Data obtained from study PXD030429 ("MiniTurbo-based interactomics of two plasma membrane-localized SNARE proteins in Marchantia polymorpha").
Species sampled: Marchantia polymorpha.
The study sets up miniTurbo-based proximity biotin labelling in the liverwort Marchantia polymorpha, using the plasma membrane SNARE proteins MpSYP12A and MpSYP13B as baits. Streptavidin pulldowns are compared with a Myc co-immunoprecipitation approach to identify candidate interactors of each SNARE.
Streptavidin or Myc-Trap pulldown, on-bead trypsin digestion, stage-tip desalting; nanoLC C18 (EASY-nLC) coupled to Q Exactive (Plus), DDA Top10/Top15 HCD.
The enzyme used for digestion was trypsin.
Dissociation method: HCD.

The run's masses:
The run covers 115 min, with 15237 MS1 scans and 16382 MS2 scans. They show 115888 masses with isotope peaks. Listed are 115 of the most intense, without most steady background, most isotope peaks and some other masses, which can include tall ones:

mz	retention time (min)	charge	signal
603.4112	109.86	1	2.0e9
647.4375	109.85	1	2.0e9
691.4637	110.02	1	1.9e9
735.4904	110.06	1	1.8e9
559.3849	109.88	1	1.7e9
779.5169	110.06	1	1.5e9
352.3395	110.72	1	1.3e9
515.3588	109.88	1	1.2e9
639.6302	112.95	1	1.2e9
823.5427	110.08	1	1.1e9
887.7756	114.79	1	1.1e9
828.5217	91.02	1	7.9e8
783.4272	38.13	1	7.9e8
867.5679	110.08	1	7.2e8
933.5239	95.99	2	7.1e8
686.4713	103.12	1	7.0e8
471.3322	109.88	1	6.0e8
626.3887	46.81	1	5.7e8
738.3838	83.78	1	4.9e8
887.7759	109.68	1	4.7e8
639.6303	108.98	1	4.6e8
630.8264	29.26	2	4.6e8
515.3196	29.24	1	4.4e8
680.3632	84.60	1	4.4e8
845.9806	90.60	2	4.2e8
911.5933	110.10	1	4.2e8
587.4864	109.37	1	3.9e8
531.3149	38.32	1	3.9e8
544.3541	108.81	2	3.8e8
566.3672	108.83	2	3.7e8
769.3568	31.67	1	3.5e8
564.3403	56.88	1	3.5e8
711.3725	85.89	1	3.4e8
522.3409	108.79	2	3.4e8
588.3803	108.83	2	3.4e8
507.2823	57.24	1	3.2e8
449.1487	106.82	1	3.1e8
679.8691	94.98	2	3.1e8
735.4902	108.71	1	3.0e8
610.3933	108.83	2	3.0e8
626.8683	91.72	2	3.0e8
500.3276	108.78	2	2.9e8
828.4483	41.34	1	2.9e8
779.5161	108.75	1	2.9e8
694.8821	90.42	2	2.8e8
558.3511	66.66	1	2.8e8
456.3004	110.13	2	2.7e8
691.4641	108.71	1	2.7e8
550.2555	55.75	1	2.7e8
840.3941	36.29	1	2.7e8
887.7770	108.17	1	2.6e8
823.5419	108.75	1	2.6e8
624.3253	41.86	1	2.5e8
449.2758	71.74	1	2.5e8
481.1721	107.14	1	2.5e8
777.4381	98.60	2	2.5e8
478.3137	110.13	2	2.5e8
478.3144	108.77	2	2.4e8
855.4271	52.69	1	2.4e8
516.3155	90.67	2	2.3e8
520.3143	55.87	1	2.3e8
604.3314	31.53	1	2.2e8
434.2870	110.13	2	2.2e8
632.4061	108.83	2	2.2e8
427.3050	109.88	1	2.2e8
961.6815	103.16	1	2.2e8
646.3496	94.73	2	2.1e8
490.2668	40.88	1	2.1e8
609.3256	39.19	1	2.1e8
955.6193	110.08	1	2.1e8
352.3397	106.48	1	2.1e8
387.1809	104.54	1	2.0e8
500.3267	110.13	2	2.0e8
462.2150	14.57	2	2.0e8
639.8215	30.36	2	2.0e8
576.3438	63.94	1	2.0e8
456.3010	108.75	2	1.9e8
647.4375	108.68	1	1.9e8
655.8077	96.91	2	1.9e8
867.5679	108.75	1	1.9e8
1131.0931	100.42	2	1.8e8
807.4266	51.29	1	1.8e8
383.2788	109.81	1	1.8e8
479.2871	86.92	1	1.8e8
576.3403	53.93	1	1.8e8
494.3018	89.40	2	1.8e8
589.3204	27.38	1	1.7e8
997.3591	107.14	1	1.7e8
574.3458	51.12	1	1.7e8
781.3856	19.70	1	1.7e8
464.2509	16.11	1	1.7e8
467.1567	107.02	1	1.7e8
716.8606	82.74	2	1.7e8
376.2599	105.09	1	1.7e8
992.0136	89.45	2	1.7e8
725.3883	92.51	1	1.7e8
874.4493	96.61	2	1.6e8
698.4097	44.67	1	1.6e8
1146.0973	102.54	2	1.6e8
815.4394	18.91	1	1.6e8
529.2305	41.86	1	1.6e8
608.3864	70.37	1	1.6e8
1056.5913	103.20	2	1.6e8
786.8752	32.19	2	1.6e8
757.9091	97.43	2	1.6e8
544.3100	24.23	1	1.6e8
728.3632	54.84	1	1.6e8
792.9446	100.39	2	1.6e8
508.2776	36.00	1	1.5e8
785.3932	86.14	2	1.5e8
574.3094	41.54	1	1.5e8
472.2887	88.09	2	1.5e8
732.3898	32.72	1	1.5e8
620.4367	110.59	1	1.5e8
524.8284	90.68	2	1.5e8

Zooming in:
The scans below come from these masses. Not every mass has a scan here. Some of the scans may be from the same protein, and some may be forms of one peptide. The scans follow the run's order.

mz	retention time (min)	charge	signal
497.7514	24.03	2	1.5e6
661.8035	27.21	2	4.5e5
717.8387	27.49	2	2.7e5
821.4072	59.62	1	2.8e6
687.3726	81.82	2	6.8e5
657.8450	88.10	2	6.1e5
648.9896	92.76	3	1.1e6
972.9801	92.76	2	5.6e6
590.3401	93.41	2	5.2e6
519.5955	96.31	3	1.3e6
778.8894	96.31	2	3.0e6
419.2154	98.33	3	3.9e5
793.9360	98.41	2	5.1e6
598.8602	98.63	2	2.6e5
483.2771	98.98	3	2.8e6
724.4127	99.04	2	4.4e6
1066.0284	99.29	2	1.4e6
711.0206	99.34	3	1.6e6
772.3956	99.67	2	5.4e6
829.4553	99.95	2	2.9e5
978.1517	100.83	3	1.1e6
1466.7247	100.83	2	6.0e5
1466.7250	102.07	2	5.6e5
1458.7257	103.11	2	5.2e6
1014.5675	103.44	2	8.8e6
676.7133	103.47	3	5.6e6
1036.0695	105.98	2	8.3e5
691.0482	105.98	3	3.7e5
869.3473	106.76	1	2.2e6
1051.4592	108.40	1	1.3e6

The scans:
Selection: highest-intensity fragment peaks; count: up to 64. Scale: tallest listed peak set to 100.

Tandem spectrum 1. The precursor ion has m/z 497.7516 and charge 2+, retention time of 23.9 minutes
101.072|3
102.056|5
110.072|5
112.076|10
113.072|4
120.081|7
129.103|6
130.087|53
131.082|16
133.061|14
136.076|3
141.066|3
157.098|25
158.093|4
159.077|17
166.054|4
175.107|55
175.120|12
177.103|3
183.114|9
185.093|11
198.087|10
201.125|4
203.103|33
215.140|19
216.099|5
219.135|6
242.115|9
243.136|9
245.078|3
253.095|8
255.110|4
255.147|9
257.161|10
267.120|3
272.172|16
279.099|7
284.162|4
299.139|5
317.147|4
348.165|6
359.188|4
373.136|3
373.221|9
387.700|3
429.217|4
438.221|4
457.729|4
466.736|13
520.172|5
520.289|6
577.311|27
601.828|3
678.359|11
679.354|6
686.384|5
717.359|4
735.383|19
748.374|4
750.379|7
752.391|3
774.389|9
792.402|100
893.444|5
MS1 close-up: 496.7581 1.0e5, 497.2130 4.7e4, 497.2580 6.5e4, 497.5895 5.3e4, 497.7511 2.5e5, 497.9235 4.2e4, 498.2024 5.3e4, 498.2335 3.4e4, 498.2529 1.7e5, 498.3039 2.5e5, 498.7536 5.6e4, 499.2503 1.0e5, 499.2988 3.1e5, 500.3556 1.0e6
Identified fragments: 175.120 = y(1)+, 272.172 = y(2)+, 373.221 = y(3)+, 520.289 = y(4)+, 577.311 = y(5)+, 678.359 = y(6)+, 735.383 = y(7)+, 792.402 = y(8)+, 893.444 = y(9)+, 203.103 = b(2)+, 317.147 = b(4)+, 158.093 = y(1)-NH3+, 255.147 = y(2)-NH3+, 359.188 = y(7)-H2O++, 774.389 = y(8)-H2O+, 387.700 = y(8)-H2O++, 438.221 = y(9)-H2O++, 185.093 = b(2)-H2O+, 242.115 = b(3)-H2O+, 299.139 = b(4)-H2O+, 175.107 = a(2)+, 131.082 = int TG-CO, 141.066 = int TG-H2O, 159.077 = int TG, 198.087 = int TGG-H2O, 216.099 = int TGG, 120.081 = immonium F
Assignment: TTGGTGFTPR
Probability correct: 99%
Alternatives: none found
From: Molybdopterin biosynthesis protein CNX1 (AXG93_4295s1190, A0A176WB58)

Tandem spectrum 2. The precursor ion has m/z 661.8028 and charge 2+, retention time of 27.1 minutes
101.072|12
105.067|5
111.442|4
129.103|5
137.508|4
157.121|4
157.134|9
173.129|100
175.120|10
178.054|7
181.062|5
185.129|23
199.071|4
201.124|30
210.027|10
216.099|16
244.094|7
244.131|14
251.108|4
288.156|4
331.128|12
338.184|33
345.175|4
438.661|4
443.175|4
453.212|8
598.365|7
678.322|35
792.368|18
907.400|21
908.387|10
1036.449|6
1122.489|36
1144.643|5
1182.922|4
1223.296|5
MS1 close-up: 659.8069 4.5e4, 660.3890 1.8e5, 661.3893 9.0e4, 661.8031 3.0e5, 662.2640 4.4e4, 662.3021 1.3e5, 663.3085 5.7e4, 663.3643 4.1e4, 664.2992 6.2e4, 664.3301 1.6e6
Identified fragments: 175.120 = y(1)+, 338.184 = y(2)+, 453.212 = y(3)+, 678.322 = y(5)+, 792.368 = y(6)+, 907.400 = y(7)+, 1122.489 = y(9)+, 201.124 = b(2)+, 288.156 = b(3)+, 173.129 = a(2)+, 216.099 = int SQ, 244.094 = int QD, 331.128 = int SQD, 101.072 = immonium Q
Assignment: TVSQDNPQDYR
Probability correct: 99%
Alternatives: none found
From: Uncharacterized protein (Mp_1g08660, A0AAF6AN07)

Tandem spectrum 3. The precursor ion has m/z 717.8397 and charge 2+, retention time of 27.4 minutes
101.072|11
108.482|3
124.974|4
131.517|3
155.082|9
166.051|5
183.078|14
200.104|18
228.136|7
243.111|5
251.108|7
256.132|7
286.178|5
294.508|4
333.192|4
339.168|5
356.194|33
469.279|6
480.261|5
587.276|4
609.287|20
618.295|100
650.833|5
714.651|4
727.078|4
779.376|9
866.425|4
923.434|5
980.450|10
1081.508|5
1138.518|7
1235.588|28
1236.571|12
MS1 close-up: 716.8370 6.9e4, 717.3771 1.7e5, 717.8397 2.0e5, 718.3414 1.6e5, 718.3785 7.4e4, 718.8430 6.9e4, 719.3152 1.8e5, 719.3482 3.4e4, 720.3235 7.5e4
Identified fragments: 333.192 = y(3)+, 480.261 = y(4)+, 779.376 = y(9)+, 866.425 = y(10)+, 923.434 = y(11)+, 980.450 = y(12)+, 1081.508 = y(13)+, 1138.518 = y(14)+, 1235.588 = y(15)+, 618.295 = y(15)++, 200.104 = b(2)+, 609.287 = y(15)-H2O++, 183.078 = b(2)-NH3+, 155.082 = int PG, 243.111 = int GGGA, 256.132 = int PGT, 101.072 = immonium Q
Assignment: AQPGTGGSGGGGAFGTR
Probability correct: 99%
Alternatives: none found
From: Clp ATPase C-terminal domain-containing protein (AXG93_1200s1360, A0A176WK80)

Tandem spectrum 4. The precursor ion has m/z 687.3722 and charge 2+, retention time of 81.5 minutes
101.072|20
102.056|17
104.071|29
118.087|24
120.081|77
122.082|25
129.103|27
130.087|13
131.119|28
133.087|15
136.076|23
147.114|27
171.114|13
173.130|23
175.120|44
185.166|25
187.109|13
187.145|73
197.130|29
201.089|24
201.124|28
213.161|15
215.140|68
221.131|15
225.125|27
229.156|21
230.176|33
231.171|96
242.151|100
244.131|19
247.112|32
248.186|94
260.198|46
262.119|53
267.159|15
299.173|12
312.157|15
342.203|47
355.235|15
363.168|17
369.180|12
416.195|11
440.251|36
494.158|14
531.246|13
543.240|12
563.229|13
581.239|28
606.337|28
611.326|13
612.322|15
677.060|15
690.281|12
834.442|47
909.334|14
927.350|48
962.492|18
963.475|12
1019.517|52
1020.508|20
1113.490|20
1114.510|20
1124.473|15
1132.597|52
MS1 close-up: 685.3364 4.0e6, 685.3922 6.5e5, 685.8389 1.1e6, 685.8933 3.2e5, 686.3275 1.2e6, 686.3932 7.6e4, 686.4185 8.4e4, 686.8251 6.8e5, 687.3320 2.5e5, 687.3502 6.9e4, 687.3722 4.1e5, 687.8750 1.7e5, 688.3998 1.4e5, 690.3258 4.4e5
Identified fragments: 175.120 = y(1)+, 962.492 = y(9)+, 1019.517 = y(10)+, 1132.597 = y(11)+, 242.151 = b(2)+, 355.235 = b(3)+, 225.125 = b(2)-NH3+, 101.072 = immonium Q, 102.056 = immonium E
Assignment: IQLGQGTATEVTR
Probability correct: 90%
Alternatives: none found
From: Uncharacterized protein (AXG93_1615s1000, A0A176VUL2)

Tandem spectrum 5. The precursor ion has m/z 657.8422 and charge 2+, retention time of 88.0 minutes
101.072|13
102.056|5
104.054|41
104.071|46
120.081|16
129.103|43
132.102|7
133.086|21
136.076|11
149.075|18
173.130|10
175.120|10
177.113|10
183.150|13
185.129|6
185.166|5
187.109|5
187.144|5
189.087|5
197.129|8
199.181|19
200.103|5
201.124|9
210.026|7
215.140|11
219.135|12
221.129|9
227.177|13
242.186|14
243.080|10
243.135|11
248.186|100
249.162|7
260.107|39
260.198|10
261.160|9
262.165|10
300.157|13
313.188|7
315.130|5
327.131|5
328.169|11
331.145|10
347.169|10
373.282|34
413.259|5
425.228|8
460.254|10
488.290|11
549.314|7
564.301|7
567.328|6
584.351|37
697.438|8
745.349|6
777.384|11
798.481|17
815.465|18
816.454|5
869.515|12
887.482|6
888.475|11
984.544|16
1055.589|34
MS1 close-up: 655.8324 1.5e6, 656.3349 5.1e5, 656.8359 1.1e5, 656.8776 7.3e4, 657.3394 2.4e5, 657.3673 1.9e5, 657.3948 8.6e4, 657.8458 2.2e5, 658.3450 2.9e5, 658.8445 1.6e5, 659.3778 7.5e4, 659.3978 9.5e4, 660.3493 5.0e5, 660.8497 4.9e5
Identified fragments: 175.120 = y(1)+, 584.351 = y(5)+, 697.438 = y(6)+, 798.481 = y(7)+, 869.515 = y(8)+, 984.544 = y(9)+, 1055.589 = y(10)+, 260.107 = b(2)+, 331.145 = b(3)+, 567.328 = y(5)-NH3+, 243.080 = b(2)-NH3+, 313.188 = int LAQ, 315.130 = int QAD, 101.072 = immonium Q, 104.054 = immonium M
Assignment: MQADATLPLAQR
Probability correct: 90%
Alternatives: none found
From: Uncharacterized protein (AXG93_1615s1000, A0A176VUL2)

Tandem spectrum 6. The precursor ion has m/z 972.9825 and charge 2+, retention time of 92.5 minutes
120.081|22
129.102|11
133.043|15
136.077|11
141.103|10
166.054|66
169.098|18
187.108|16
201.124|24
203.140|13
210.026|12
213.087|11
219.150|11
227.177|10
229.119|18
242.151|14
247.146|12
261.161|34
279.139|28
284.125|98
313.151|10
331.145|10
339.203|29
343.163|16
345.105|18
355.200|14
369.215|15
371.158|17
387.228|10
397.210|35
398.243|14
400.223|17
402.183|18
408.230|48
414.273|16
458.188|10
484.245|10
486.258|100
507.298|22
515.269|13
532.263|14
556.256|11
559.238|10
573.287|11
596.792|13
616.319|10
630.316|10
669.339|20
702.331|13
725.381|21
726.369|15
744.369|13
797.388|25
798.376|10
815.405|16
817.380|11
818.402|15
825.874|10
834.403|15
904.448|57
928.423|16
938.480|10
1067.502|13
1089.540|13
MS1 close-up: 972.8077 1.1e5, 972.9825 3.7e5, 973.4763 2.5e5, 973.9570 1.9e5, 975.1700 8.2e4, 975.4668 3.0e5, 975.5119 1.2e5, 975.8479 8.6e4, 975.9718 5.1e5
Identified fragments: 203.140 = y(2)+, 486.258 = y(5)+, 573.287 = y(6)+, 630.316 = y(7)+, 402.183 = b(4)+, 515.269 = b(5)+, 616.319 = b(6)+, 744.369 = b(8)+, 815.405 = b(9)+, 669.339 = b(7)-H2O+, 726.369 = b(8)-H2O+, 797.388 = b(9)-H2O+, 242.151 = int GAI, 284.125 = int PAD, 313.151 = int GSPA, 331.145 = int LC(+57.02)G, 371.158 = int SPAD, 397.210 = int PADL, 133.043 = immonium C(cam)
Assignment: ALC(+57.02)GLTAGAIGAC(+57.02)VGSPADLA
Probability correct: 90%
Alternatives: none found
From: Uncharacterized protein (AXG93_1615s1000, A0A176VUL2)

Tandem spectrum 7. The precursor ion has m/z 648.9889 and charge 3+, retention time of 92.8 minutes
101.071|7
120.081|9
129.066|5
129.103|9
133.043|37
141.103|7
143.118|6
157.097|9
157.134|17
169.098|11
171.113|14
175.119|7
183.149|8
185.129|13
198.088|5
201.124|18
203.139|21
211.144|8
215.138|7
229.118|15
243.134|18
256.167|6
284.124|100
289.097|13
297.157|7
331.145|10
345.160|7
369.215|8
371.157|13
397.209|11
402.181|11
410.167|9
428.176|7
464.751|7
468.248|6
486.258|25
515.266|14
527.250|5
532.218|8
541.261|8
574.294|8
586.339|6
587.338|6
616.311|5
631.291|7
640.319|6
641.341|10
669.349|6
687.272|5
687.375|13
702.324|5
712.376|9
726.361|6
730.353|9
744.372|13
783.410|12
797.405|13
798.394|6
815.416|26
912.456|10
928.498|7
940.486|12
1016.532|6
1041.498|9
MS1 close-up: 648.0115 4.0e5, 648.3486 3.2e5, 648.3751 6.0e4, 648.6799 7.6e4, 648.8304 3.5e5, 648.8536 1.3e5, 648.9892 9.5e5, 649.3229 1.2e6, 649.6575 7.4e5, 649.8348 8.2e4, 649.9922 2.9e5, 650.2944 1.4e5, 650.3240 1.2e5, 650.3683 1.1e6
Same neutral mass as scan 6, in a different charge state and at about the same time. Shared peaks include that scan's b(4)+, b(5)+, b(6)+, b(8)+, b(9)+, y(2)+ and y(5)+.
Identified fragments: 203.139 = y(2)+, 486.258 = y(5)+, 185.129 = b(2)+, 345.160 = b(3)+, 402.181 = b(4)+, 515.266 = b(5)+, 616.311 = b(6)+, 744.372 = b(8)+, 815.416 = b(9)+, 928.498 = b(10)+, 468.248 = y(5)-H2O+, 726.361 = b(8)-H2O+, 797.405 = b(9)-H2O+, 157.134 = a(2)+, 284.124 = int PAD, 289.097 = int GAC(+57.02), 331.145 = int LC(+57.02)G, 371.157 = int SPAD, 397.209 = int PADL, 133.043 = immonium C(cam)
Assignment: ALC(+57.02)GLTAGAIGAC(+57.02)VGSPADLA
Probability correct: 99%
Alternatives: none found
From: Uncharacterized protein (AXG93_1615s1000, A0A176VUL2)

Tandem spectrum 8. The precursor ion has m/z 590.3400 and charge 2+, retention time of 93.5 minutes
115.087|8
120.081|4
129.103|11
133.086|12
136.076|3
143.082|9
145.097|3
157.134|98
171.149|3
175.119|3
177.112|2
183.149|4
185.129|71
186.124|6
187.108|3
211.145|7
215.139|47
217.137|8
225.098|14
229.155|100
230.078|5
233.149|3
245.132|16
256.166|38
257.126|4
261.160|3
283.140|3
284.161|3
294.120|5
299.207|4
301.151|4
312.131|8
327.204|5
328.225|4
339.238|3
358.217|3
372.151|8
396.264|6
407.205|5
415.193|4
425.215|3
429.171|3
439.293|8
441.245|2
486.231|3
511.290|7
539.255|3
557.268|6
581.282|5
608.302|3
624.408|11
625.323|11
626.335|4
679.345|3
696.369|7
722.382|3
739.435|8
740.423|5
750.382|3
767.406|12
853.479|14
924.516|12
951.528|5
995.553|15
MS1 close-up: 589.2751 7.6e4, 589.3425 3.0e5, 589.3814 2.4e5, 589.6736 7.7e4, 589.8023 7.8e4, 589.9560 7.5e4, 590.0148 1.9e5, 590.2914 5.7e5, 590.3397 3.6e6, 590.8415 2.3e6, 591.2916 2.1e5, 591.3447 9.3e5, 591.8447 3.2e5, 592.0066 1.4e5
Identified fragments: 229.155 = y(2)+, 439.293 = y(4)+, 624.408 = y(6)+, 739.435 = y(7)+, 853.479 = y(8)+, 924.516 = y(9)+, 995.553 = y(10)+, 185.129 = b(2)+, 256.166 = b(3)+, 327.204 = b(4)+, 441.245 = b(5)+, 951.528 = b(10)+, 211.145 = y(2)-H2O+, 157.134 = a(2)+, 299.207 = a(4)+, 115.087 = int AA-CO, 143.082 = int AA, 186.124 = int GK, 230.078 = int ND, 257.126 = int AAN, 301.151 = int DGK, 339.238 = int KPL, 372.151 = int AAND, 396.264 = int GKPL, 415.193 = int NDGK
Assignment: AIAANDGKPLPL
Probability correct: 99%
Alternatives: none found
From: Uncharacterized protein (AXG93_1615s1000, A0A176VUL2)

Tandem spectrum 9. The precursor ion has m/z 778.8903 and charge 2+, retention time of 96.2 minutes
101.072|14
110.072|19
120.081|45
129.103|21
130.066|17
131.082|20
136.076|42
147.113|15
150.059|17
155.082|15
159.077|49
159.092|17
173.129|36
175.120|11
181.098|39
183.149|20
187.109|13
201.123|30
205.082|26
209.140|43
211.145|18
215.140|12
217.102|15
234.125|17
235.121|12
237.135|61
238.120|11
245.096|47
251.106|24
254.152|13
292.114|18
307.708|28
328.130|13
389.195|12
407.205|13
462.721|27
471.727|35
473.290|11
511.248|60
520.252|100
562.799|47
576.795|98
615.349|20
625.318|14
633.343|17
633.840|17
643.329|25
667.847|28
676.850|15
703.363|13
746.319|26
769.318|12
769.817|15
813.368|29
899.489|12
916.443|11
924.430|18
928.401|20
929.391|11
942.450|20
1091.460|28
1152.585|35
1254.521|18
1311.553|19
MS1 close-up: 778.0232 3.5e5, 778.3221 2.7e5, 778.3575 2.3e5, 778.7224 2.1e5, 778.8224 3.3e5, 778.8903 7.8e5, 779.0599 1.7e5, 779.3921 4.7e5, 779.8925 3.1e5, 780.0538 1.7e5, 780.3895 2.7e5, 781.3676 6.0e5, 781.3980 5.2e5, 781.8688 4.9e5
Identified fragments: 205.082 = y(2)+, 292.114 = y(3)+, 237.135 = b(2)+, 643.329 = b(6)+, 942.450 = b(9)+, 471.727 = b(9)++, 520.252 = b(10)++, 1152.585 = b(11)+, 576.795 = b(11)++, 633.343 = b(12)++, 676.850 = b(13)++, 625.318 = b(6)-H2O+, 924.430 = b(9)-H2O+, 462.721 = b(9)-H2O++, 511.248 = b(10)-H2O++, 667.847 = b(13)-H2O++, 703.363 = b(14)-H2O++, 209.140 = a(2)+, 131.082 = int SA-CO, 159.077 = int SA, 173.129 = int IS-CO, 183.149 = int PI-CO, 201.123 = int IS, 211.145 = int PI, 235.121 = int PH, 407.205 = int PHAT, 110.072 = immonium H, 633.840 = b(12)++ iso1
Assignment: HVPHATPDSPIISAD
Probability correct: 99%
Alternatives: none found
From: Molybdopterin biosynthesis protein CNX1 (AXG93_4295s1190, A0A176WB58)

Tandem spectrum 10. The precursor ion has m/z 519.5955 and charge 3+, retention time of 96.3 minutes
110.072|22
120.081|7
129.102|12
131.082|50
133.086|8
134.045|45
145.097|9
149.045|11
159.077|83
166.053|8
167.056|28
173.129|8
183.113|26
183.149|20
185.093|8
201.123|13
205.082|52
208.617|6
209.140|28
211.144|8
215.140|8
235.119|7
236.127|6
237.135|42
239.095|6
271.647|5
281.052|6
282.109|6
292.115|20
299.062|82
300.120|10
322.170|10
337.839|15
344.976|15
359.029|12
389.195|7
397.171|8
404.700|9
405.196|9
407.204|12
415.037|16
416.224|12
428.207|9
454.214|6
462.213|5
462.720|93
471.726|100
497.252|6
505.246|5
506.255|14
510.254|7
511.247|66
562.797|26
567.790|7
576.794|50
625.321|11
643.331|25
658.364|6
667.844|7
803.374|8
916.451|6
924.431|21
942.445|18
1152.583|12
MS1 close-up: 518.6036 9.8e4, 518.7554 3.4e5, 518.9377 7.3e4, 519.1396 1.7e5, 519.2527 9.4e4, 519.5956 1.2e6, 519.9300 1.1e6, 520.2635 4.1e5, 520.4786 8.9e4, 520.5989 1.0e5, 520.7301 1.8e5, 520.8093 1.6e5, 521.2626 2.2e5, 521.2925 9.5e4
Same neutral mass as scan 9, in a different charge state and at about the same time. Shared peaks include that scan's b(2)+, b(6)+, b(9)+, b(9)++, b(11)+, b(11)++, y(2)+ and y(3)+.
Identified fragments: 134.045 = y(1)+, 205.082 = y(2)+, 292.115 = y(3)+, 405.196 = y(4)+, 237.135 = b(2)+, 236.127 = b(4)++, 271.647 = b(5)++, 643.331 = b(6)+, 322.170 = b(6)++, 428.207 = b(8)++, 942.445 = b(9)+, 471.726 = b(9)++, 1152.583 = b(11)+, 576.794 = b(11)++, 625.321 = b(6)-H2O+, 924.431 = b(9)-H2O+, 462.720 = b(9)-H2O++, 511.247 = b(10)-H2O++, 567.790 = b(11)-H2O++, 667.844 = b(13)-H2O++, 209.140 = a(2)+, 131.082 = int SA-CO, 159.077 = int SA, 173.129 = int IS-CO, 183.113 = int IS-H2O, 183.149 = int PI-CO, 185.093 = int SP, 201.123 = int IS, 211.144 = int PI, 235.119 = int PH, 282.109 = int PDS-H2O, 300.120 = int PDS, 397.171 = int PDSP, 407.204 = int PHAT, 510.254 = int PDSPI, 110.072 = immonium H
Assignment: HVPHATPDSPIISAD
Probability correct: 99%
Alternatives: none found
From: Molybdopterin biosynthesis protein CNX1 (AXG93_4295s1190, A0A176WB58)

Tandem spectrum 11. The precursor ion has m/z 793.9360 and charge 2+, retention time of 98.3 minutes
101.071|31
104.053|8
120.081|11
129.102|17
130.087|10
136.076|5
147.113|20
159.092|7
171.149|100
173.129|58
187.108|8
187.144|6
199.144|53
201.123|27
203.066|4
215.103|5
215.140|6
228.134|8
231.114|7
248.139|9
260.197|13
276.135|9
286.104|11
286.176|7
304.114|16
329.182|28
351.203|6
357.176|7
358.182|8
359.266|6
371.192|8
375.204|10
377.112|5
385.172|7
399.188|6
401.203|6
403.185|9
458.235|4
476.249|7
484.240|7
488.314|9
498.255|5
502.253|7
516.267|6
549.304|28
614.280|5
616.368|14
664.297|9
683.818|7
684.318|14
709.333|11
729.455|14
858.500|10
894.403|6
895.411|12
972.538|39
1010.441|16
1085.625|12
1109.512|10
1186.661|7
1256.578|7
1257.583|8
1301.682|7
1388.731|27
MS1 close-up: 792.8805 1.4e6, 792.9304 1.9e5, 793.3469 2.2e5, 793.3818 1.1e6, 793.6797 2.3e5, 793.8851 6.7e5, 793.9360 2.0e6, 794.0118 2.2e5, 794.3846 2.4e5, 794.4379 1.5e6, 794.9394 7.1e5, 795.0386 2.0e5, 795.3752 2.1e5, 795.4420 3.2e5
Identified fragments: 147.113 = y(1)+, 260.197 = y(2)+, 359.266 = y(3)+, 488.314 = y(4)+, 616.368 = y(5)+, 729.455 = y(6)+, 858.500 = y(7)+, 972.538 = y(8)+, 1085.625 = y(9)+, 1186.661 = y(10)+, 1301.682 = y(11)+, 1388.731 = y(12)+, 199.144 = b(2)+, 286.176 = b(3)+, 401.203 = b(4)+, 502.253 = b(5)+, 129.102 = y(1)-H2O+, 130.087 = y(1)-NH3+, 484.240 = b(5)-H2O+, 171.149 = a(2)+, 187.108 = int VS, 187.144 = int TI-CO, 203.066 = int SD, 215.140 = int TI, 228.134 = int IN, 286.104 = int SDT-H2O, 304.114 = int SDT, 329.182 = int TIN, 357.176 = int INE, 371.192 = int EIQ, 403.185 = int VSDT, 101.071 = immonium Q
Assignment: VVSDTINEIQEVLK
Probability correct: 99%
Alternatives: none found
From: Molybdopterin biosynthesis protein CNX1 (AXG93_4295s1190, A0A176WB58)

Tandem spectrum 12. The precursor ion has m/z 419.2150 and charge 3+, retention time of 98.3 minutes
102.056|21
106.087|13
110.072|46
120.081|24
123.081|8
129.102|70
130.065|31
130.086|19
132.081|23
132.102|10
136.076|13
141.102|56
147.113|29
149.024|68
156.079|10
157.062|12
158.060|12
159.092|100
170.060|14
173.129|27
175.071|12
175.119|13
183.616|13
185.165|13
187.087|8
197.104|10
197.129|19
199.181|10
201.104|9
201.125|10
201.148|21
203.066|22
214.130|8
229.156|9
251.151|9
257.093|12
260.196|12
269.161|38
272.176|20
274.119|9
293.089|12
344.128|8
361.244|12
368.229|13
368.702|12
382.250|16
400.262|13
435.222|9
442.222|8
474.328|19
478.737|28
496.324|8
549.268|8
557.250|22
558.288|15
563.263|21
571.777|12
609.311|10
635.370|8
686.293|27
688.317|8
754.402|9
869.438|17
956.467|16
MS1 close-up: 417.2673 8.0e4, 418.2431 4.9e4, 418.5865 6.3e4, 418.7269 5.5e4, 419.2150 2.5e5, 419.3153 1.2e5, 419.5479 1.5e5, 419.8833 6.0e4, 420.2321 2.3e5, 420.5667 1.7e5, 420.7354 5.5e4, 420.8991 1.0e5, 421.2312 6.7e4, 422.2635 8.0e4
Identified fragments: 132.102 = y(1)+, 269.161 = y(2)+, 368.229 = y(3)+, 496.324 = y(4)+, 754.402 = y(6)+, 869.438 = y(7)+, 435.222 = y(7)++, 956.467 = y(8)+, 478.737 = y(8)++, 571.777 = y(9)++, 251.151 = y(2)-H2O+, 368.702 = y(6)-H2O++, 563.263 = y(9)-NH3++, 272.176 = a(2)+, 102.056 = immonium E, 110.072 = immonium H, 159.092 = immonium W
Assignment: IWSDEEKVHL
Probability correct: 99%
Alternatives: none found
From: Molybdopterin biosynthesis protein CNX1 (AXG93_4295s1190, A0A176WB58)

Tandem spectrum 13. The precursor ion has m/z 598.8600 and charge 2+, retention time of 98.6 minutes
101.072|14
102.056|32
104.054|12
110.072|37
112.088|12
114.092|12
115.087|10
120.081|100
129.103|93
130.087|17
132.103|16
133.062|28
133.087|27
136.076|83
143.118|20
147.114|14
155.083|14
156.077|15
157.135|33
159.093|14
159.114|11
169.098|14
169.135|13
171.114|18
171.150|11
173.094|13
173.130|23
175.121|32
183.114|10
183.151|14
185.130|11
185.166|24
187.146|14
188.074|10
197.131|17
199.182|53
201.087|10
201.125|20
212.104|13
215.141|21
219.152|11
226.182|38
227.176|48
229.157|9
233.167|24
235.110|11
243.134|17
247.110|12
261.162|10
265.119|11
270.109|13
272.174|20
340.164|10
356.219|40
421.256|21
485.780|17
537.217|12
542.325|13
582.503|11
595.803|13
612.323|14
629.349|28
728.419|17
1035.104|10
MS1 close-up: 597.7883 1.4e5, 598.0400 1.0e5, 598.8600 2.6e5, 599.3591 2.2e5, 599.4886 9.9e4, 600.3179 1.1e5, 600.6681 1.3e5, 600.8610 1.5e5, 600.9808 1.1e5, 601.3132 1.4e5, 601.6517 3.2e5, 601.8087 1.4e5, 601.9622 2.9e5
Identified fragments: 175.121 = y(1)+, 272.174 = y(2)+, 629.349 = y(6)+, 728.419 = y(7)+, 421.256 = y(8)++, 485.780 = y(9)++, 542.325 = y(10)++, 227.176 = b(2)+, 356.219 = b(3)+, 612.323 = y(6)-NH3+, 199.182 = a(2)+, 102.056 = immonium E, 112.088 = immonium R-NH3
Assignment: LLELVGSGRPR
Probability correct: 99%
Alternatives: none found
From: Uncharacterized protein (Mp_1g08660, A0AAF6AN07)

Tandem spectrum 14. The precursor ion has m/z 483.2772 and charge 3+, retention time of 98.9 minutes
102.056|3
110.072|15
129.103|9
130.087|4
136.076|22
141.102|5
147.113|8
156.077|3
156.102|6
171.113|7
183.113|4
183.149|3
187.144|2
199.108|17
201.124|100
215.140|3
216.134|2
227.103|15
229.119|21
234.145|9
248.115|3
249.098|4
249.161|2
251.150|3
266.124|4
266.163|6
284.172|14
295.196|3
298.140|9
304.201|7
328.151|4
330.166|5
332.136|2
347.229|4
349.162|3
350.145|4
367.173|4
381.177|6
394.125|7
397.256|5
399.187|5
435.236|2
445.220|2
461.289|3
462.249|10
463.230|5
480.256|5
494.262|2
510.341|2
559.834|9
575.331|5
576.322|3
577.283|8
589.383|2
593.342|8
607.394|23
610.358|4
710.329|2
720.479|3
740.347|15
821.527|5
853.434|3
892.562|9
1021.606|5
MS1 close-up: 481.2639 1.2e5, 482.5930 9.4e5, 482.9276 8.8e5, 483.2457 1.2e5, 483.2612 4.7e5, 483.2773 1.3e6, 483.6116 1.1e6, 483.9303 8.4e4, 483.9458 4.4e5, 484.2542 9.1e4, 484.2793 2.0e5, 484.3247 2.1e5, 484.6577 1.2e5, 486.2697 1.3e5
Identified fragments: 147.113 = y(1)+, 284.172 = y(2)+, 397.256 = y(3)+, 510.341 = y(4)+, 607.394 = y(5)+, 304.201 = y(5)++, 720.479 = y(6)+, 821.527 = y(7)+, 892.562 = y(8)+, 1021.606 = y(9)+, 559.834 = y(10)++, 610.358 = y(11)++, 229.119 = b(2)+, 330.166 = b(3)+, 129.103 = y(1)-H2O+, 130.087 = y(1)-NH3+, 266.163 = y(2)-H2O+, 201.124 = a(2)+, 171.113 = int TP-CO, 187.144 = int IT-CO, 199.108 = int TP, 215.140 = int IT, 227.103 = int PE, 251.150 = int LH, 298.140 = int PEA, 328.151 = int TPE, 399.187 = int TPEA, 461.289 = int PLLH, 102.056 = immonium E, 110.072 = immonium H
Assignment: DITPEATLPLLHK
Probability correct: 99%
Alternatives: none found
From: Molybdopterin biosynthesis protein CNX1 (AXG93_4295s1190, A0A176WB58)
Probably mixed in: QHTLIIYDDLSK, charge 3, m/z 482.59; its peaks: 234.145 = y(2)+, 266.124 = b(2)+, 347.229 = y(3)+, 367.173 = b(3)+, 480.256 = b(4)+, 577.283 = y(5)+, 593.342 = b(5)+, 740.347 = y(6)+, 853.434 = y(7)+

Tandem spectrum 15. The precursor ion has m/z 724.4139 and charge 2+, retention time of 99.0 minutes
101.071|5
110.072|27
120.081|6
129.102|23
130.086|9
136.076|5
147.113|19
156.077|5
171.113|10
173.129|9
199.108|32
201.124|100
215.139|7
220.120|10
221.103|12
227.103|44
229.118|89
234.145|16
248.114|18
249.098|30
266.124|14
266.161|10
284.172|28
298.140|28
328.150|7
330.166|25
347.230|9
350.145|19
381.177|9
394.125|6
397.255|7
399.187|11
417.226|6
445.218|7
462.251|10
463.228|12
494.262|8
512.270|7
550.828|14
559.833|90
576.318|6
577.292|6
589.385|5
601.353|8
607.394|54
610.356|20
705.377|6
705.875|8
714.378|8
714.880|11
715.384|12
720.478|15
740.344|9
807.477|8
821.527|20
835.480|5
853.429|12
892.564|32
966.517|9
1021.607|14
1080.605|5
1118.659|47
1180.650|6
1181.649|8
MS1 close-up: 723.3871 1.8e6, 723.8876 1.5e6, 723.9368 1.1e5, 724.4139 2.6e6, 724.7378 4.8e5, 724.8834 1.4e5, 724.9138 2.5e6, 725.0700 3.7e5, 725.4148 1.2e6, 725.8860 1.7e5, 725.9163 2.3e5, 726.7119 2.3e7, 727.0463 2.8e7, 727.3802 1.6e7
The same neutral mass as scan 14, in a different charge state and at about the same time. Recurring here: scan 14's y(3)+, y(5)+, y(6)+, y(7)+, y(8)+, y(9)+, y(10)++ and y(11)++.
Identified fragments: 147.113 = y(1)+, 284.172 = y(2)+, 397.255 = y(3)+, 607.394 = y(5)+, 720.478 = y(6)+, 821.527 = y(7)+, 892.564 = y(8)+, 1021.607 = y(9)+, 1118.659 = y(10)+, 559.833 = y(10)++, 610.356 = y(11)++, 229.118 = b(2)+, 330.166 = b(3)+, 129.102 = y(1)-H2O+, 130.086 = y(1)-NH3+, 266.161 = y(2)-H2O+, 550.828 = y(10)-H2O++, 601.353 = y(11)-H2O++, 201.124 = a(2)+, 171.113 = int TP-CO, 199.108 = int TP, 215.139 = int IT, 227.103 = int PE, 298.140 = int PEA, 328.150 = int TPE, 399.187 = int TPEA, 512.270 = int PEATL, 110.072 = immonium H
Assignment: DITPEATLPLLHK
Probability correct: 99%
Alternatives: none found
From: Molybdopterin biosynthesis protein CNX1 (AXG93_4295s1190, A0A176WB58)
Probably mixed in: QHTLIIYDDLSK, charge 2, m/z 723.39; its peaks: 234.145 = y(2)+, 266.124 = b(2)+, 347.230 = y(3)+, 740.344 = y(6)+, 853.429 = y(7)+, 966.517 = y(8)+, 1180.650 = y(10)+

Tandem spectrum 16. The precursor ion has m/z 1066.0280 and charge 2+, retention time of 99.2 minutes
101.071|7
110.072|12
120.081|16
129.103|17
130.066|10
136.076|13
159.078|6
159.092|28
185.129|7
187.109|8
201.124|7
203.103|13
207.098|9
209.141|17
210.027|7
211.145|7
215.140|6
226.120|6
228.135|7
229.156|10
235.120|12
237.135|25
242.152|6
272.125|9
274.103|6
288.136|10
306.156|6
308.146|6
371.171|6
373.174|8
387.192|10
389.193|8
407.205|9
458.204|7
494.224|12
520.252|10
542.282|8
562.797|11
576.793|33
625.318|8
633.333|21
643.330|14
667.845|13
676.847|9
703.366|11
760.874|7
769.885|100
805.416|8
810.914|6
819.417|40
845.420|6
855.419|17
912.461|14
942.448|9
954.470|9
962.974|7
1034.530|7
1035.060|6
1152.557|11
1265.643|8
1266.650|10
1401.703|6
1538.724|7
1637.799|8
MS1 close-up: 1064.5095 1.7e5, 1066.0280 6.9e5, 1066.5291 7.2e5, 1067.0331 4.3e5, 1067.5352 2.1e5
Relative to scan 9, the neutral mass is about 574.28 Da heavier. Shared peaks include that scan's b(2)+, b(6)+, b(9)+, b(10)++, b(11)++, b(12)++ and b(13)++.
Identified fragments: 207.098 = y(2)+, 308.146 = y(3)+, 494.224 = y(4)+, 237.135 = b(2)+, 542.282 = b(5)+, 643.330 = b(6)+, 855.419 = b(8)+, 942.448 = b(9)+, 520.252 = b(10)++, 1152.557 = b(11)+, 576.793 = b(11)++, 1265.643 = b(12)+, 633.333 = b(12)++, 676.847 = b(13)++, 769.885 = b(15)++, 1637.799 = b(16)+, 819.417 = b(16)++, 912.461 = b(17)++, 962.974 = b(18)++, 625.318 = b(6)-H2O+, 667.845 = b(13)-H2O++, 703.366 = b(14)-H2O++, 760.874 = b(15)-H2O++, 209.141 = a(2)+, 201.124 = int IS, 203.103 = int TT, 211.145 = int PI, 235.120 = int PH, 274.103 = int SAD, 288.136 = int WT, 306.156 = int PHA, 373.174 = int SADV, 407.205 = int PHAT, 110.072 = immonium H, 159.092 = immonium W, 1266.650 = b(12)+ iso1
Assignment: HVPHATPDSPIISADVWTTS
Probability correct: 99%
Alternatives: none found
From: Molybdopterin biosynthesis protein CNX1 (AXG93_4295s1190, A0A176WB58)

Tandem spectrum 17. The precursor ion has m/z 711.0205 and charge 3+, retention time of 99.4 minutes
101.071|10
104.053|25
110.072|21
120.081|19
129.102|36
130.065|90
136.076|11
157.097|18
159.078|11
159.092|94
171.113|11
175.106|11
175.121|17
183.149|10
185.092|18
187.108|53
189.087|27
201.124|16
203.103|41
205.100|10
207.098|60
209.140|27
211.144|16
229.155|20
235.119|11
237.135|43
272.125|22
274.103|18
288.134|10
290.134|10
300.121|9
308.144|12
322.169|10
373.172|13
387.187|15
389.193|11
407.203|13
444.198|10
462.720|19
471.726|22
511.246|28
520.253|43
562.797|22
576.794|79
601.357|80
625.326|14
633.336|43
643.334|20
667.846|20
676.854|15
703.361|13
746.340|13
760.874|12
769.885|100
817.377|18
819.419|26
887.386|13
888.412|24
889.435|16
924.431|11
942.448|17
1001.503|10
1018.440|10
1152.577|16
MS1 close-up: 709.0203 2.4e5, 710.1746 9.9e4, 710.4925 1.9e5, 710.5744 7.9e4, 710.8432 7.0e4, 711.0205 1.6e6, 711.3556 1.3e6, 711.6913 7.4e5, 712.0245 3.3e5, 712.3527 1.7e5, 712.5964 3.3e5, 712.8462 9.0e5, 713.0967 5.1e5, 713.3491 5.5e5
Same neutral mass as scan 16, in a different charge state and at about the same time. The peaks in common include that scan's b(11)+, b(11)++, b(12)++, b(13)++, b(15)++, b(16)++, y(2)+ and y(3)+.
Identified fragments: 207.098 = y(2)+, 308.144 = y(3)+, 237.135 = b(2)+, 643.334 = b(6)+, 322.169 = b(6)++, 942.448 = b(9)+, 471.726 = b(9)++, 520.253 = b(10)++, 1152.577 = b(11)+, 576.794 = b(11)++, 633.336 = b(12)++, 676.854 = b(13)++, 769.885 = b(15)++, 819.419 = b(16)++, 189.087 = y(2)-H2O+, 290.134 = y(3)-H2O+, 625.326 = b(6)-H2O+, 924.431 = b(9)-H2O+, 462.720 = b(9)-H2O++, 511.246 = b(10)-H2O++, 667.846 = b(13)-H2O++, 703.361 = b(14)-H2O++, 760.874 = b(15)-H2O++, 209.140 = a(2)+, 157.097 = int SP-CO, 159.078 = int SA, 175.106 = int TT-CO, 183.149 = int PI-CO, 185.092 = int SP, 201.124 = int IS, 203.103 = int TT, 211.144 = int PI, 235.119 = int PH, 274.103 = int SAD, 288.134 = int WT, 300.121 = int PDS, 373.172 = int SADV, 387.187 = int ISAD, 407.203 = int PHAT, 110.072 = immonium H, 159.092 = immonium W
Assignment: HVPHATPDSPIISADVWTTS
Probability correct: 99%
Alternatives: none found
From: Molybdopterin biosynthesis protein CNX1 (AXG93_4295s1190, A0A176WB58)

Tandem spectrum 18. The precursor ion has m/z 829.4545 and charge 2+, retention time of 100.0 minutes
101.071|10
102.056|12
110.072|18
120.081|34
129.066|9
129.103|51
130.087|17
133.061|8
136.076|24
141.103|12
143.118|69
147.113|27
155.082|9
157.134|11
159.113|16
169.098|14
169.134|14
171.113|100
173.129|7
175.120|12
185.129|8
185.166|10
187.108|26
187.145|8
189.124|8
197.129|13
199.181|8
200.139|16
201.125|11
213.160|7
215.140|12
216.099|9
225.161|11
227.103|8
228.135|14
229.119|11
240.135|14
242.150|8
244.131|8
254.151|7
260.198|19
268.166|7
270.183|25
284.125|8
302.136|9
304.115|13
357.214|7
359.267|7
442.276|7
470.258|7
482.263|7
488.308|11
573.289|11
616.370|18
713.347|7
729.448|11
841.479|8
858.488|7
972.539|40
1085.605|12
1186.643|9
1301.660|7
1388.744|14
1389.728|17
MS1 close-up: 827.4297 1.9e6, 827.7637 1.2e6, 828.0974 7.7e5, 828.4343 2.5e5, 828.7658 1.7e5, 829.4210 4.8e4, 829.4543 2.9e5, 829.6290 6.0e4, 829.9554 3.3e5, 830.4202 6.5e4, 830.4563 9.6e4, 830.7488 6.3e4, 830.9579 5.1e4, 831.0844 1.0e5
Relative to scan 11, the neutral mass is about 71.04 Da heavier. The peaks in common include scan 11's y(2)+, y(3)+, y(4)+, y(5)+, y(6)+, y(7)+, y(8)+ and y(12)+. Shifted by that mass: that scan's b(2)+ to 270.183 (b(3)+ here), b(3)+ to 357.214 (b(4)+ here), b(5)+ to 573.289 (b(6)+ here).
Identified fragments: 147.113 = y(1)+, 260.198 = y(2)+, 359.267 = y(3)+, 488.308 = y(4)+, 616.370 = y(5)+, 729.448 = y(6)+, 858.488 = y(7)+, 972.539 = y(8)+, 1388.744 = y(12)+, 171.113 = b(2)+, 270.183 = b(3)+, 357.214 = b(4)+, 573.289 = b(6)+, 129.103 = y(1)-H2O+, 130.087 = y(1)-NH3+, 841.479 = y(7)-NH3+, 143.118 = a(2)+, 159.113 = int VS-CO, 169.098 = int VS-H2O, 185.166 = int VL-CO, 187.108 = int VS, 187.145 = int TI-CO, 197.129 = int TI-H2O, 200.139 = int IN-CO, 201.125 = int EV-CO, 213.160 = int VL, 215.140 = int TI, 228.135 = int IN, 229.119 = int EV, 242.150 = int IQ, 284.125 = int VSD-H2O, 302.136 = int VSD, 304.115 = int SDT, 101.071 = immonium Q, 102.056 = immonium E
Assignment: AVVSDTINEIQEVLK
Probability correct: 99%
Alternatives: none found
From: Molybdopterin biosynthesis protein CNX1 (AXG93_4295s1190, A0A176WB58)

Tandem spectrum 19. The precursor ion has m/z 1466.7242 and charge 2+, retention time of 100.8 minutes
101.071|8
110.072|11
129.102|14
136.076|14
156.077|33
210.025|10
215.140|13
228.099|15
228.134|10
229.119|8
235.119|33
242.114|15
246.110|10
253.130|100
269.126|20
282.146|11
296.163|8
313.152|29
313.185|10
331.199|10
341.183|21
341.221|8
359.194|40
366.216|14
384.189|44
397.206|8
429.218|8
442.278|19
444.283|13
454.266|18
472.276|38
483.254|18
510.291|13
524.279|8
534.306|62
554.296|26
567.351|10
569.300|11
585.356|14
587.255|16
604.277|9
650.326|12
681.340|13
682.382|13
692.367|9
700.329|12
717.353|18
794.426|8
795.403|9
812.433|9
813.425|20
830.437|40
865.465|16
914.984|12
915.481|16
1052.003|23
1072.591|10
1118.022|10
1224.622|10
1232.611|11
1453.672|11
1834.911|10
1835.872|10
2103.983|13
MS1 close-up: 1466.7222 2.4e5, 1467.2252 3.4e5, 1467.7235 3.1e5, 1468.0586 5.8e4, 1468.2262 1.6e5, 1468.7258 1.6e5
Identified fragments: 156.077 = y(1)+, 253.130 = y(2)+, 366.216 = y(3)+, 534.306 = y(5)+, 681.340 = y(6)+, 794.426 = y(7)+, 865.465 = y(8)+, 1453.672 = y(13)+, 1834.911 = y(17)+, 1052.003 = y(20)++, 246.110 = b(3)+, 359.194 = b(4)+, 472.276 = b(5)+, 585.356 = b(6)+, 830.437 = b(8)+, 235.119 = y(2)-H2O+, 228.099 = b(3)-H2O+, 341.183 = b(4)-H2O+, 454.266 = b(5)-H2O+, 567.351 = b(6)-H2O+, 682.382 = b(7)-NH3+, 812.433 = b(8)-H2O+, 813.425 = b(8)-NH3+, 331.199 = a(4)+, 444.283 = a(5)+, 215.140 = int TL, 228.134 = int IN, 229.119 = int LD, 269.126 = int PGN, 341.221 = int IIN, 429.218 = int ALM(+15.99)P, 110.072 = immonium H
Assignment: GSTLIINMPGNPNAVAEC(+57.02)LDALM(+15.99)PALPH
Probability correct: 99%
Alternatives: none found
From: Molybdopterin biosynthesis protein CNX1 (AXG93_4295s1190, A0A176WB58)

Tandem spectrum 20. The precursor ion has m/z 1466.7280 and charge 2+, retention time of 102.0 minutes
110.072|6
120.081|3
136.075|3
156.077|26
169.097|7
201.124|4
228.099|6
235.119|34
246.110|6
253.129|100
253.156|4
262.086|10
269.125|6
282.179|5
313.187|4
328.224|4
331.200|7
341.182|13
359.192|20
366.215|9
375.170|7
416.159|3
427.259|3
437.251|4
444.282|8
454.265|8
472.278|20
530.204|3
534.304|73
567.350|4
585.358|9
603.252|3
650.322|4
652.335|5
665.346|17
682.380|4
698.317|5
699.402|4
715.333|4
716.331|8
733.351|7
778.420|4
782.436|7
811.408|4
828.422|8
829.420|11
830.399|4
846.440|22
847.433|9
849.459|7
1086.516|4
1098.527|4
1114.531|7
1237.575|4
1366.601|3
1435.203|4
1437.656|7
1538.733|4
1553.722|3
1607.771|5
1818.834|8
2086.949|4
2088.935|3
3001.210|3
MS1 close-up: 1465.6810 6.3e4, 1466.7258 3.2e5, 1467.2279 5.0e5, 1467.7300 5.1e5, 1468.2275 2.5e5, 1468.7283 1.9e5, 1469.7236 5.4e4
Same precursor as scan 19. A modification may sit on another residue here, which would move the fragments between the two sites. Recurring here: scan 19's b(3)+, b(4)+, b(5)+, b(6)+, y(1)+, y(2)+, y(3)+ and y(5)+.
Identified fragments: 156.077 = y(1)+, 253.129 = y(2)+, 366.215 = y(3)+, 437.251 = y(4)+, 534.304 = y(5)+, 665.346 = y(6)+, 778.420 = y(7)+, 849.459 = y(8)+, 1607.771 = y(15)+, 246.110 = b(3)+, 359.192 = b(4)+, 472.278 = b(5)+, 585.358 = b(6)+, 699.402 = b(7)+, 846.440 = b(8)+, 235.119 = y(2)-H2O+, 228.099 = b(3)-H2O+, 341.182 = b(4)-H2O+, 454.265 = b(5)-H2O+, 567.350 = b(6)-H2O+, 682.380 = b(7)-NH3+, 782.436 = b(8)-CH4SO+, 828.422 = b(8)-H2O+, 829.420 = b(8)-NH3+, 331.200 = a(4)+, 444.282 = a(5)+, 169.097 = int PA, 262.086 = int NM(+15.99), 269.125 = int PGN, 282.179 = int PAL, 328.224 = int TLI, 375.170 = int INM(+15.99), 416.159 = int NM(+15.99)PG, 110.072 = immonium H
Assignment: GSTLIINM(+15.99)PGNPNAVAEC(+57.02)LDALMPALPH
Probability correct: 99%
Alternatives: none found
From: Molybdopterin biosynthesis protein CNX1 (AXG93_4295s1190, A0A176WB58)

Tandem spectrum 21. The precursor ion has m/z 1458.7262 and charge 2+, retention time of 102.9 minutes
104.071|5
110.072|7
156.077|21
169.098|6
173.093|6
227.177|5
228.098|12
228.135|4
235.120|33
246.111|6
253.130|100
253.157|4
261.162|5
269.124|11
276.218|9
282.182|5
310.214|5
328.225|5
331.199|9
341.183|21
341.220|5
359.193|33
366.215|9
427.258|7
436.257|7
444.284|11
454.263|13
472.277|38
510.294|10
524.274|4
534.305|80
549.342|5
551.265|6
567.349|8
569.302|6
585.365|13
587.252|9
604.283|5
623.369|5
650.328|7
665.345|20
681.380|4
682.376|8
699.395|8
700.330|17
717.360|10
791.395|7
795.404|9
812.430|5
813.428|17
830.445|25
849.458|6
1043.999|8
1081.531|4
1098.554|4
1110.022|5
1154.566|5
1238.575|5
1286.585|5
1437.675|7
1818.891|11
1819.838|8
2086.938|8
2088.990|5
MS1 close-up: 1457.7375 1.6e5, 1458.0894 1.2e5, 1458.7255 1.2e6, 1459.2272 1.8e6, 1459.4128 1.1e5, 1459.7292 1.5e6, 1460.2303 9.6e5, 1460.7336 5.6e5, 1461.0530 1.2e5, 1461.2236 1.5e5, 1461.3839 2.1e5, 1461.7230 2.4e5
Relative to scan 19, the neutral mass is about 16.00 Da lighter. The peaks in common include scan 19's b(4)+, b(5)+, b(6)+, b(8)+, y(1)+, y(2)+, y(3)+ and y(5)+. Moved by the same mass, divided by the ion's charge: that scan's y(6)+ to 665.345, y(8)+ to 849.458, y(13)+ to 1437.675, y(17)+ to 1818.891, y(20)++ to 1043.999.
Identified fragments: 156.077 = y(1)+, 253.130 = y(2)+, 366.215 = y(3)+, 534.305 = y(5)+, 665.345 = y(6)+, 849.458 = y(8)+, 1437.675 = y(13)+, 1818.891 = y(17)+, 1043.999 = y(20)++, 246.111 = b(3)+, 359.193 = b(4)+, 472.277 = b(5)+, 585.365 = b(6)+, 699.395 = b(7)+, 830.445 = b(8)+, 1098.554 = b(11)+, 235.120 = y(2)-H2O+, 795.404 = y(15)-H2O++, 228.098 = b(3)-H2O+, 341.183 = b(4)-H2O+, 454.263 = b(5)-H2O+, 567.349 = b(6)-H2O+, 682.376 = b(7)-NH3+, 812.430 = b(8)-H2O+, 813.428 = b(8)-NH3+, 1081.531 = b(11)-NH3+, 331.199 = a(4)+, 444.284 = a(5)+, 169.098 = int PA, 227.177 = int LI, 228.135 = int IN, 269.124 = int PGN, 282.182 = int PAL, 310.214 = int TLI-H2O, 328.225 = int TLI, 341.220 = int IIN, 110.072 = immonium H
Assignment: GSTLIINMPGNPNAVAEC(+57.02)LDALMPALPH
Probability correct: 99%
Alternatives: none found
From: Molybdopterin biosynthesis protein CNX1 (AXG93_4295s1190, A0A176WB58)

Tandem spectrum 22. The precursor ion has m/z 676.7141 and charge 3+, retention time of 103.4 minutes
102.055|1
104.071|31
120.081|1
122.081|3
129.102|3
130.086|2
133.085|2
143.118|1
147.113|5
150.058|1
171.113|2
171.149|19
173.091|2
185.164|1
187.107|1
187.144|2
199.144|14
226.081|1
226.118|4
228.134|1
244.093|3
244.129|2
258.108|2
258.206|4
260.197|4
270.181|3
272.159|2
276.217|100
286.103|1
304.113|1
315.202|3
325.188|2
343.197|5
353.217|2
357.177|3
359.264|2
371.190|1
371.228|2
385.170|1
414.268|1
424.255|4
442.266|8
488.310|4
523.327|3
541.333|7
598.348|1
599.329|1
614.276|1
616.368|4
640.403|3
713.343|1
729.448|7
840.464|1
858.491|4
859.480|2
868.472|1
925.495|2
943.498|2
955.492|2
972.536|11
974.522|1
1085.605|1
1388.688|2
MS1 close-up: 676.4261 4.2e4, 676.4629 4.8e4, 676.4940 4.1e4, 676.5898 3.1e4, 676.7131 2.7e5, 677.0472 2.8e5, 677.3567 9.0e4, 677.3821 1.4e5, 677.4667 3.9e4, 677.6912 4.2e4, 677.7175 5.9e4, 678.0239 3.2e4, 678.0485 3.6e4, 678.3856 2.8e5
Relative to scan 18, the neutral mass is about 370.23 Da heavier. The peaks in common include that scan's y(1)+, y(2)+, y(3)+, y(4)+, y(5)+, y(6)+, y(7)+ and y(8)+. Moved by the same mass: scan 18's b(2)+ to 541.333 (b(6)+ here), b(3)+ to 640.403 (b(7)+ here).
Identified fragments: 147.113 = y(1)+, 260.197 = y(2)+, 359.264 = y(3)+, 488.310 = y(4)+, 616.368 = y(5)+, 729.448 = y(6)+, 858.491 = y(7)+, 972.536 = y(8)+, 199.144 = b(2)+, 270.181 = b(3)+, 371.228 = b(4)+, 442.266 = b(5)+, 541.333 = b(6)+, 640.403 = b(7)+, 129.102 = y(1)-H2O+, 130.086 = y(1)-NH3+, 353.217 = b(4)-H2O+, 424.255 = b(5)-H2O+, 523.327 = b(6)-H2O+, 925.495 = b(10)-H2O+, 171.149 = a(2)+, 414.268 = a(5)+, 226.118 = int ATA-H2O, 244.129 = int ATA, 272.159 = int VAT, 286.103 = int SDT-H2O, 304.113 = int SDT, 343.197 = int VATA, 357.177 = int INE, 371.190 = int EIQ, 102.055 = immonium E
Assignment: VVATAVVSDTINEIQEVLK
Probability correct: 99%
Alternatives: none found
From: Molybdopterin biosynthesis protein CNX1 (AXG93_4295s1190, A0A176WB58)

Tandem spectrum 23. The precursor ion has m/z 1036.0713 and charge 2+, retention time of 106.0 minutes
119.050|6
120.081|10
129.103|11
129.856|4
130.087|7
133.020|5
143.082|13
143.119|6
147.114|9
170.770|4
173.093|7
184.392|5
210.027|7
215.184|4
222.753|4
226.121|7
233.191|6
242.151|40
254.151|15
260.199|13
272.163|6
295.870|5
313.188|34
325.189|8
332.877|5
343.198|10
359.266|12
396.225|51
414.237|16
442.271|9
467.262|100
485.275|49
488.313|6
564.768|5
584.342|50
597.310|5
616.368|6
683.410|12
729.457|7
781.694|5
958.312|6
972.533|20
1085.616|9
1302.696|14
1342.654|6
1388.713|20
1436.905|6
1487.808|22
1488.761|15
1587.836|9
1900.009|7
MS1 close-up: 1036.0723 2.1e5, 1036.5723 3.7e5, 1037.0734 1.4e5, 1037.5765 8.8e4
Compared with scan 22, this peptide measures about 43.01 Da heavier. The peaks in common include scan 22's y(1)+, y(2)+, y(3)+, y(4)+, y(5)+, y(6)+ and y(8)+. Moved by the same mass: scan 22's b(2)+ to 242.151, b(3)+ to 313.188, b(4)+ to 414.237, b(5)+ to 485.275, b(6)+ to 584.342.
Identified fragments: 147.114 = y(1)+, 260.199 = y(2)+, 359.266 = y(3)+, 488.313 = y(4)+, 616.368 = y(5)+, 729.457 = y(6)+, 972.533 = y(8)+, 1085.616 = y(9)+, 1388.713 = y(12)+, 1487.808 = y(13)+, 143.082 = b(1)+, 242.151 = b(2)+, 313.188 = b(3)+, 414.237 = b(4)+, 485.275 = b(5)+, 584.342 = b(6)+, 683.410 = b(7)+, 129.103 = y(1)-H2O+, 130.087 = y(1)-NH3+, 396.225 = b(4)-H2O+, 467.262 = b(5)-H2O+, 173.093 = int AT, 254.151 = int VAT-H2O, 272.163 = int VAT, 343.198 = int VATA
Assignment: (+43.01)-VVATAVVSDTINEIQEVLK
Probability correct: 90%
Alternatives: none found
From: Molybdopterin biosynthesis protein CNX1 (AXG93_4295s1190, A0A176WB58)

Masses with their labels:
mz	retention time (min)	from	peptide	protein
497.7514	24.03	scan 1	TTGGTGFTPR	Molybdopterin biosynthesis protein CNX1 (A0A176WB58)
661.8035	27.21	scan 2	TVSQDNPQDYR	Uncharacterized protein (A0AAF6AN07)
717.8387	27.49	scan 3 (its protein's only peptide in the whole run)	AQPGTGGSGGGGAFGTR	Clp ATPase C-terminal domain-containing protein (A0A176WK80) (rests on one peptide)
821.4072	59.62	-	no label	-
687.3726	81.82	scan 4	IQLGQGTATEVTR	Uncharacterized protein (A0A176VUL2)
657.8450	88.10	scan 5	MQADATLPLAQR	Uncharacterized protein (A0A176VUL2)
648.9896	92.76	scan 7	ALC(+57.02)GLTAGAIGAC(+57.02)VGSPADLA	Uncharacterized protein (A0A176VUL2)
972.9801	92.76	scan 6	ALC(+57.02)GLTAGAIGAC(+57.02)VGSPADLA	Uncharacterized protein (A0A176VUL2)
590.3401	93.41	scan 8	AIAANDGKPLPL	Uncharacterized protein (A0A176VUL2)
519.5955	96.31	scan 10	HVPHATPDSPIISAD	Molybdopterin biosynthesis protein CNX1 (A0A176WB58)
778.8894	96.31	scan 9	HVPHATPDSPIISAD	Molybdopterin biosynthesis protein CNX1 (A0A176WB58)
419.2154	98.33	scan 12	IWSDEEKVHL	Molybdopterin biosynthesis protein CNX1 (A0A176WB58)
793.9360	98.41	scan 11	VVSDTINEIQEVLK	Molybdopterin biosynthesis protein CNX1 (A0A176WB58)
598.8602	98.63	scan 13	LLELVGSGRPR	Uncharacterized protein (A0AAF6AN07)
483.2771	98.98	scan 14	DITPEATLPLLHK	Molybdopterin biosynthesis protein CNX1 (A0A176WB58)
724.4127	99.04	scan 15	DITPEATLPLLHK	Molybdopterin biosynthesis protein CNX1 (A0A176WB58)
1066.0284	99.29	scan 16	HVPHATPDSPIISADVWTTS	Molybdopterin biosynthesis protein CNX1 (A0A176WB58)
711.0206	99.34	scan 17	HVPHATPDSPIISADVWTTS	Molybdopterin biosynthesis protein CNX1 (A0A176WB58)
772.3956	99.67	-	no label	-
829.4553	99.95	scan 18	AVVSDTINEIQEVLK	Molybdopterin biosynthesis protein CNX1 (A0A176WB58)
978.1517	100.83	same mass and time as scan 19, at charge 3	GSTLIINMPGNPNAVAEC(+57.02)LDALM(+15.99)PALPH	Molybdopterin biosynthesis protein CNX1 (A0A176WB58)
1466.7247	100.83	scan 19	GSTLIINMPGNPNAVAEC(+57.02)LDALM(+15.99)PALPH	Molybdopterin biosynthesis protein CNX1 (A0A176WB58)
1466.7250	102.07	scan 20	GSTLIINM(+15.99)PGNPNAVAEC(+57.02)LDALMPALPH	Molybdopterin biosynthesis protein CNX1 (A0A176WB58)
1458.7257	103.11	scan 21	GSTLIINMPGNPNAVAEC(+57.02)LDALMPALPH	Molybdopterin biosynthesis protein CNX1 (A0A176WB58)
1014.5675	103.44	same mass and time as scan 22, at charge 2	VVATAVVSDTINEIQEVLK	Molybdopterin biosynthesis protein CNX1 (A0A176WB58)
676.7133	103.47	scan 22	VVATAVVSDTINEIQEVLK	Molybdopterin biosynthesis protein CNX1 (A0A176WB58)
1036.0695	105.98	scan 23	(+43.01)-VVATAVVSDTINEIQEVLK	Molybdopterin biosynthesis protein CNX1 (A0A176WB58)
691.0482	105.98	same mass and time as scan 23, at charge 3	(+43.01)-VVATAVVSDTINEIQEVLK	Molybdopterin biosynthesis protein CNX1 (A0A176WB58)
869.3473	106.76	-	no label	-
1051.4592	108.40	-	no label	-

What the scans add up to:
- Scans 1, 9, 10, 11, 12, 14, 15, 16, 17, 18, 19, 20, 21, 22 and 23: 9 peptides of Molybdopterin biosynthesis protein CNX1 (AXG93_4295s1190, A0A176WB58). These scans cover residues 505-533, 536-558, 589-616 and 632-651 of its 672 residues.
- Scans 2 and 13: 2 peptides of Uncharacterized protein (Mp_1g08660, A0AAF6AN07). These scans cover residues 127-137 and 668-678 of its 1417 residues.
- Scans 4, 5, 6, 7 and 8: 4 peptides of Uncharacterized protein (AXG93_1615s1000, A0A176VUL2). These scans cover residues 47-59, 99-110, 114-134 and 138-149 of its 302 residues.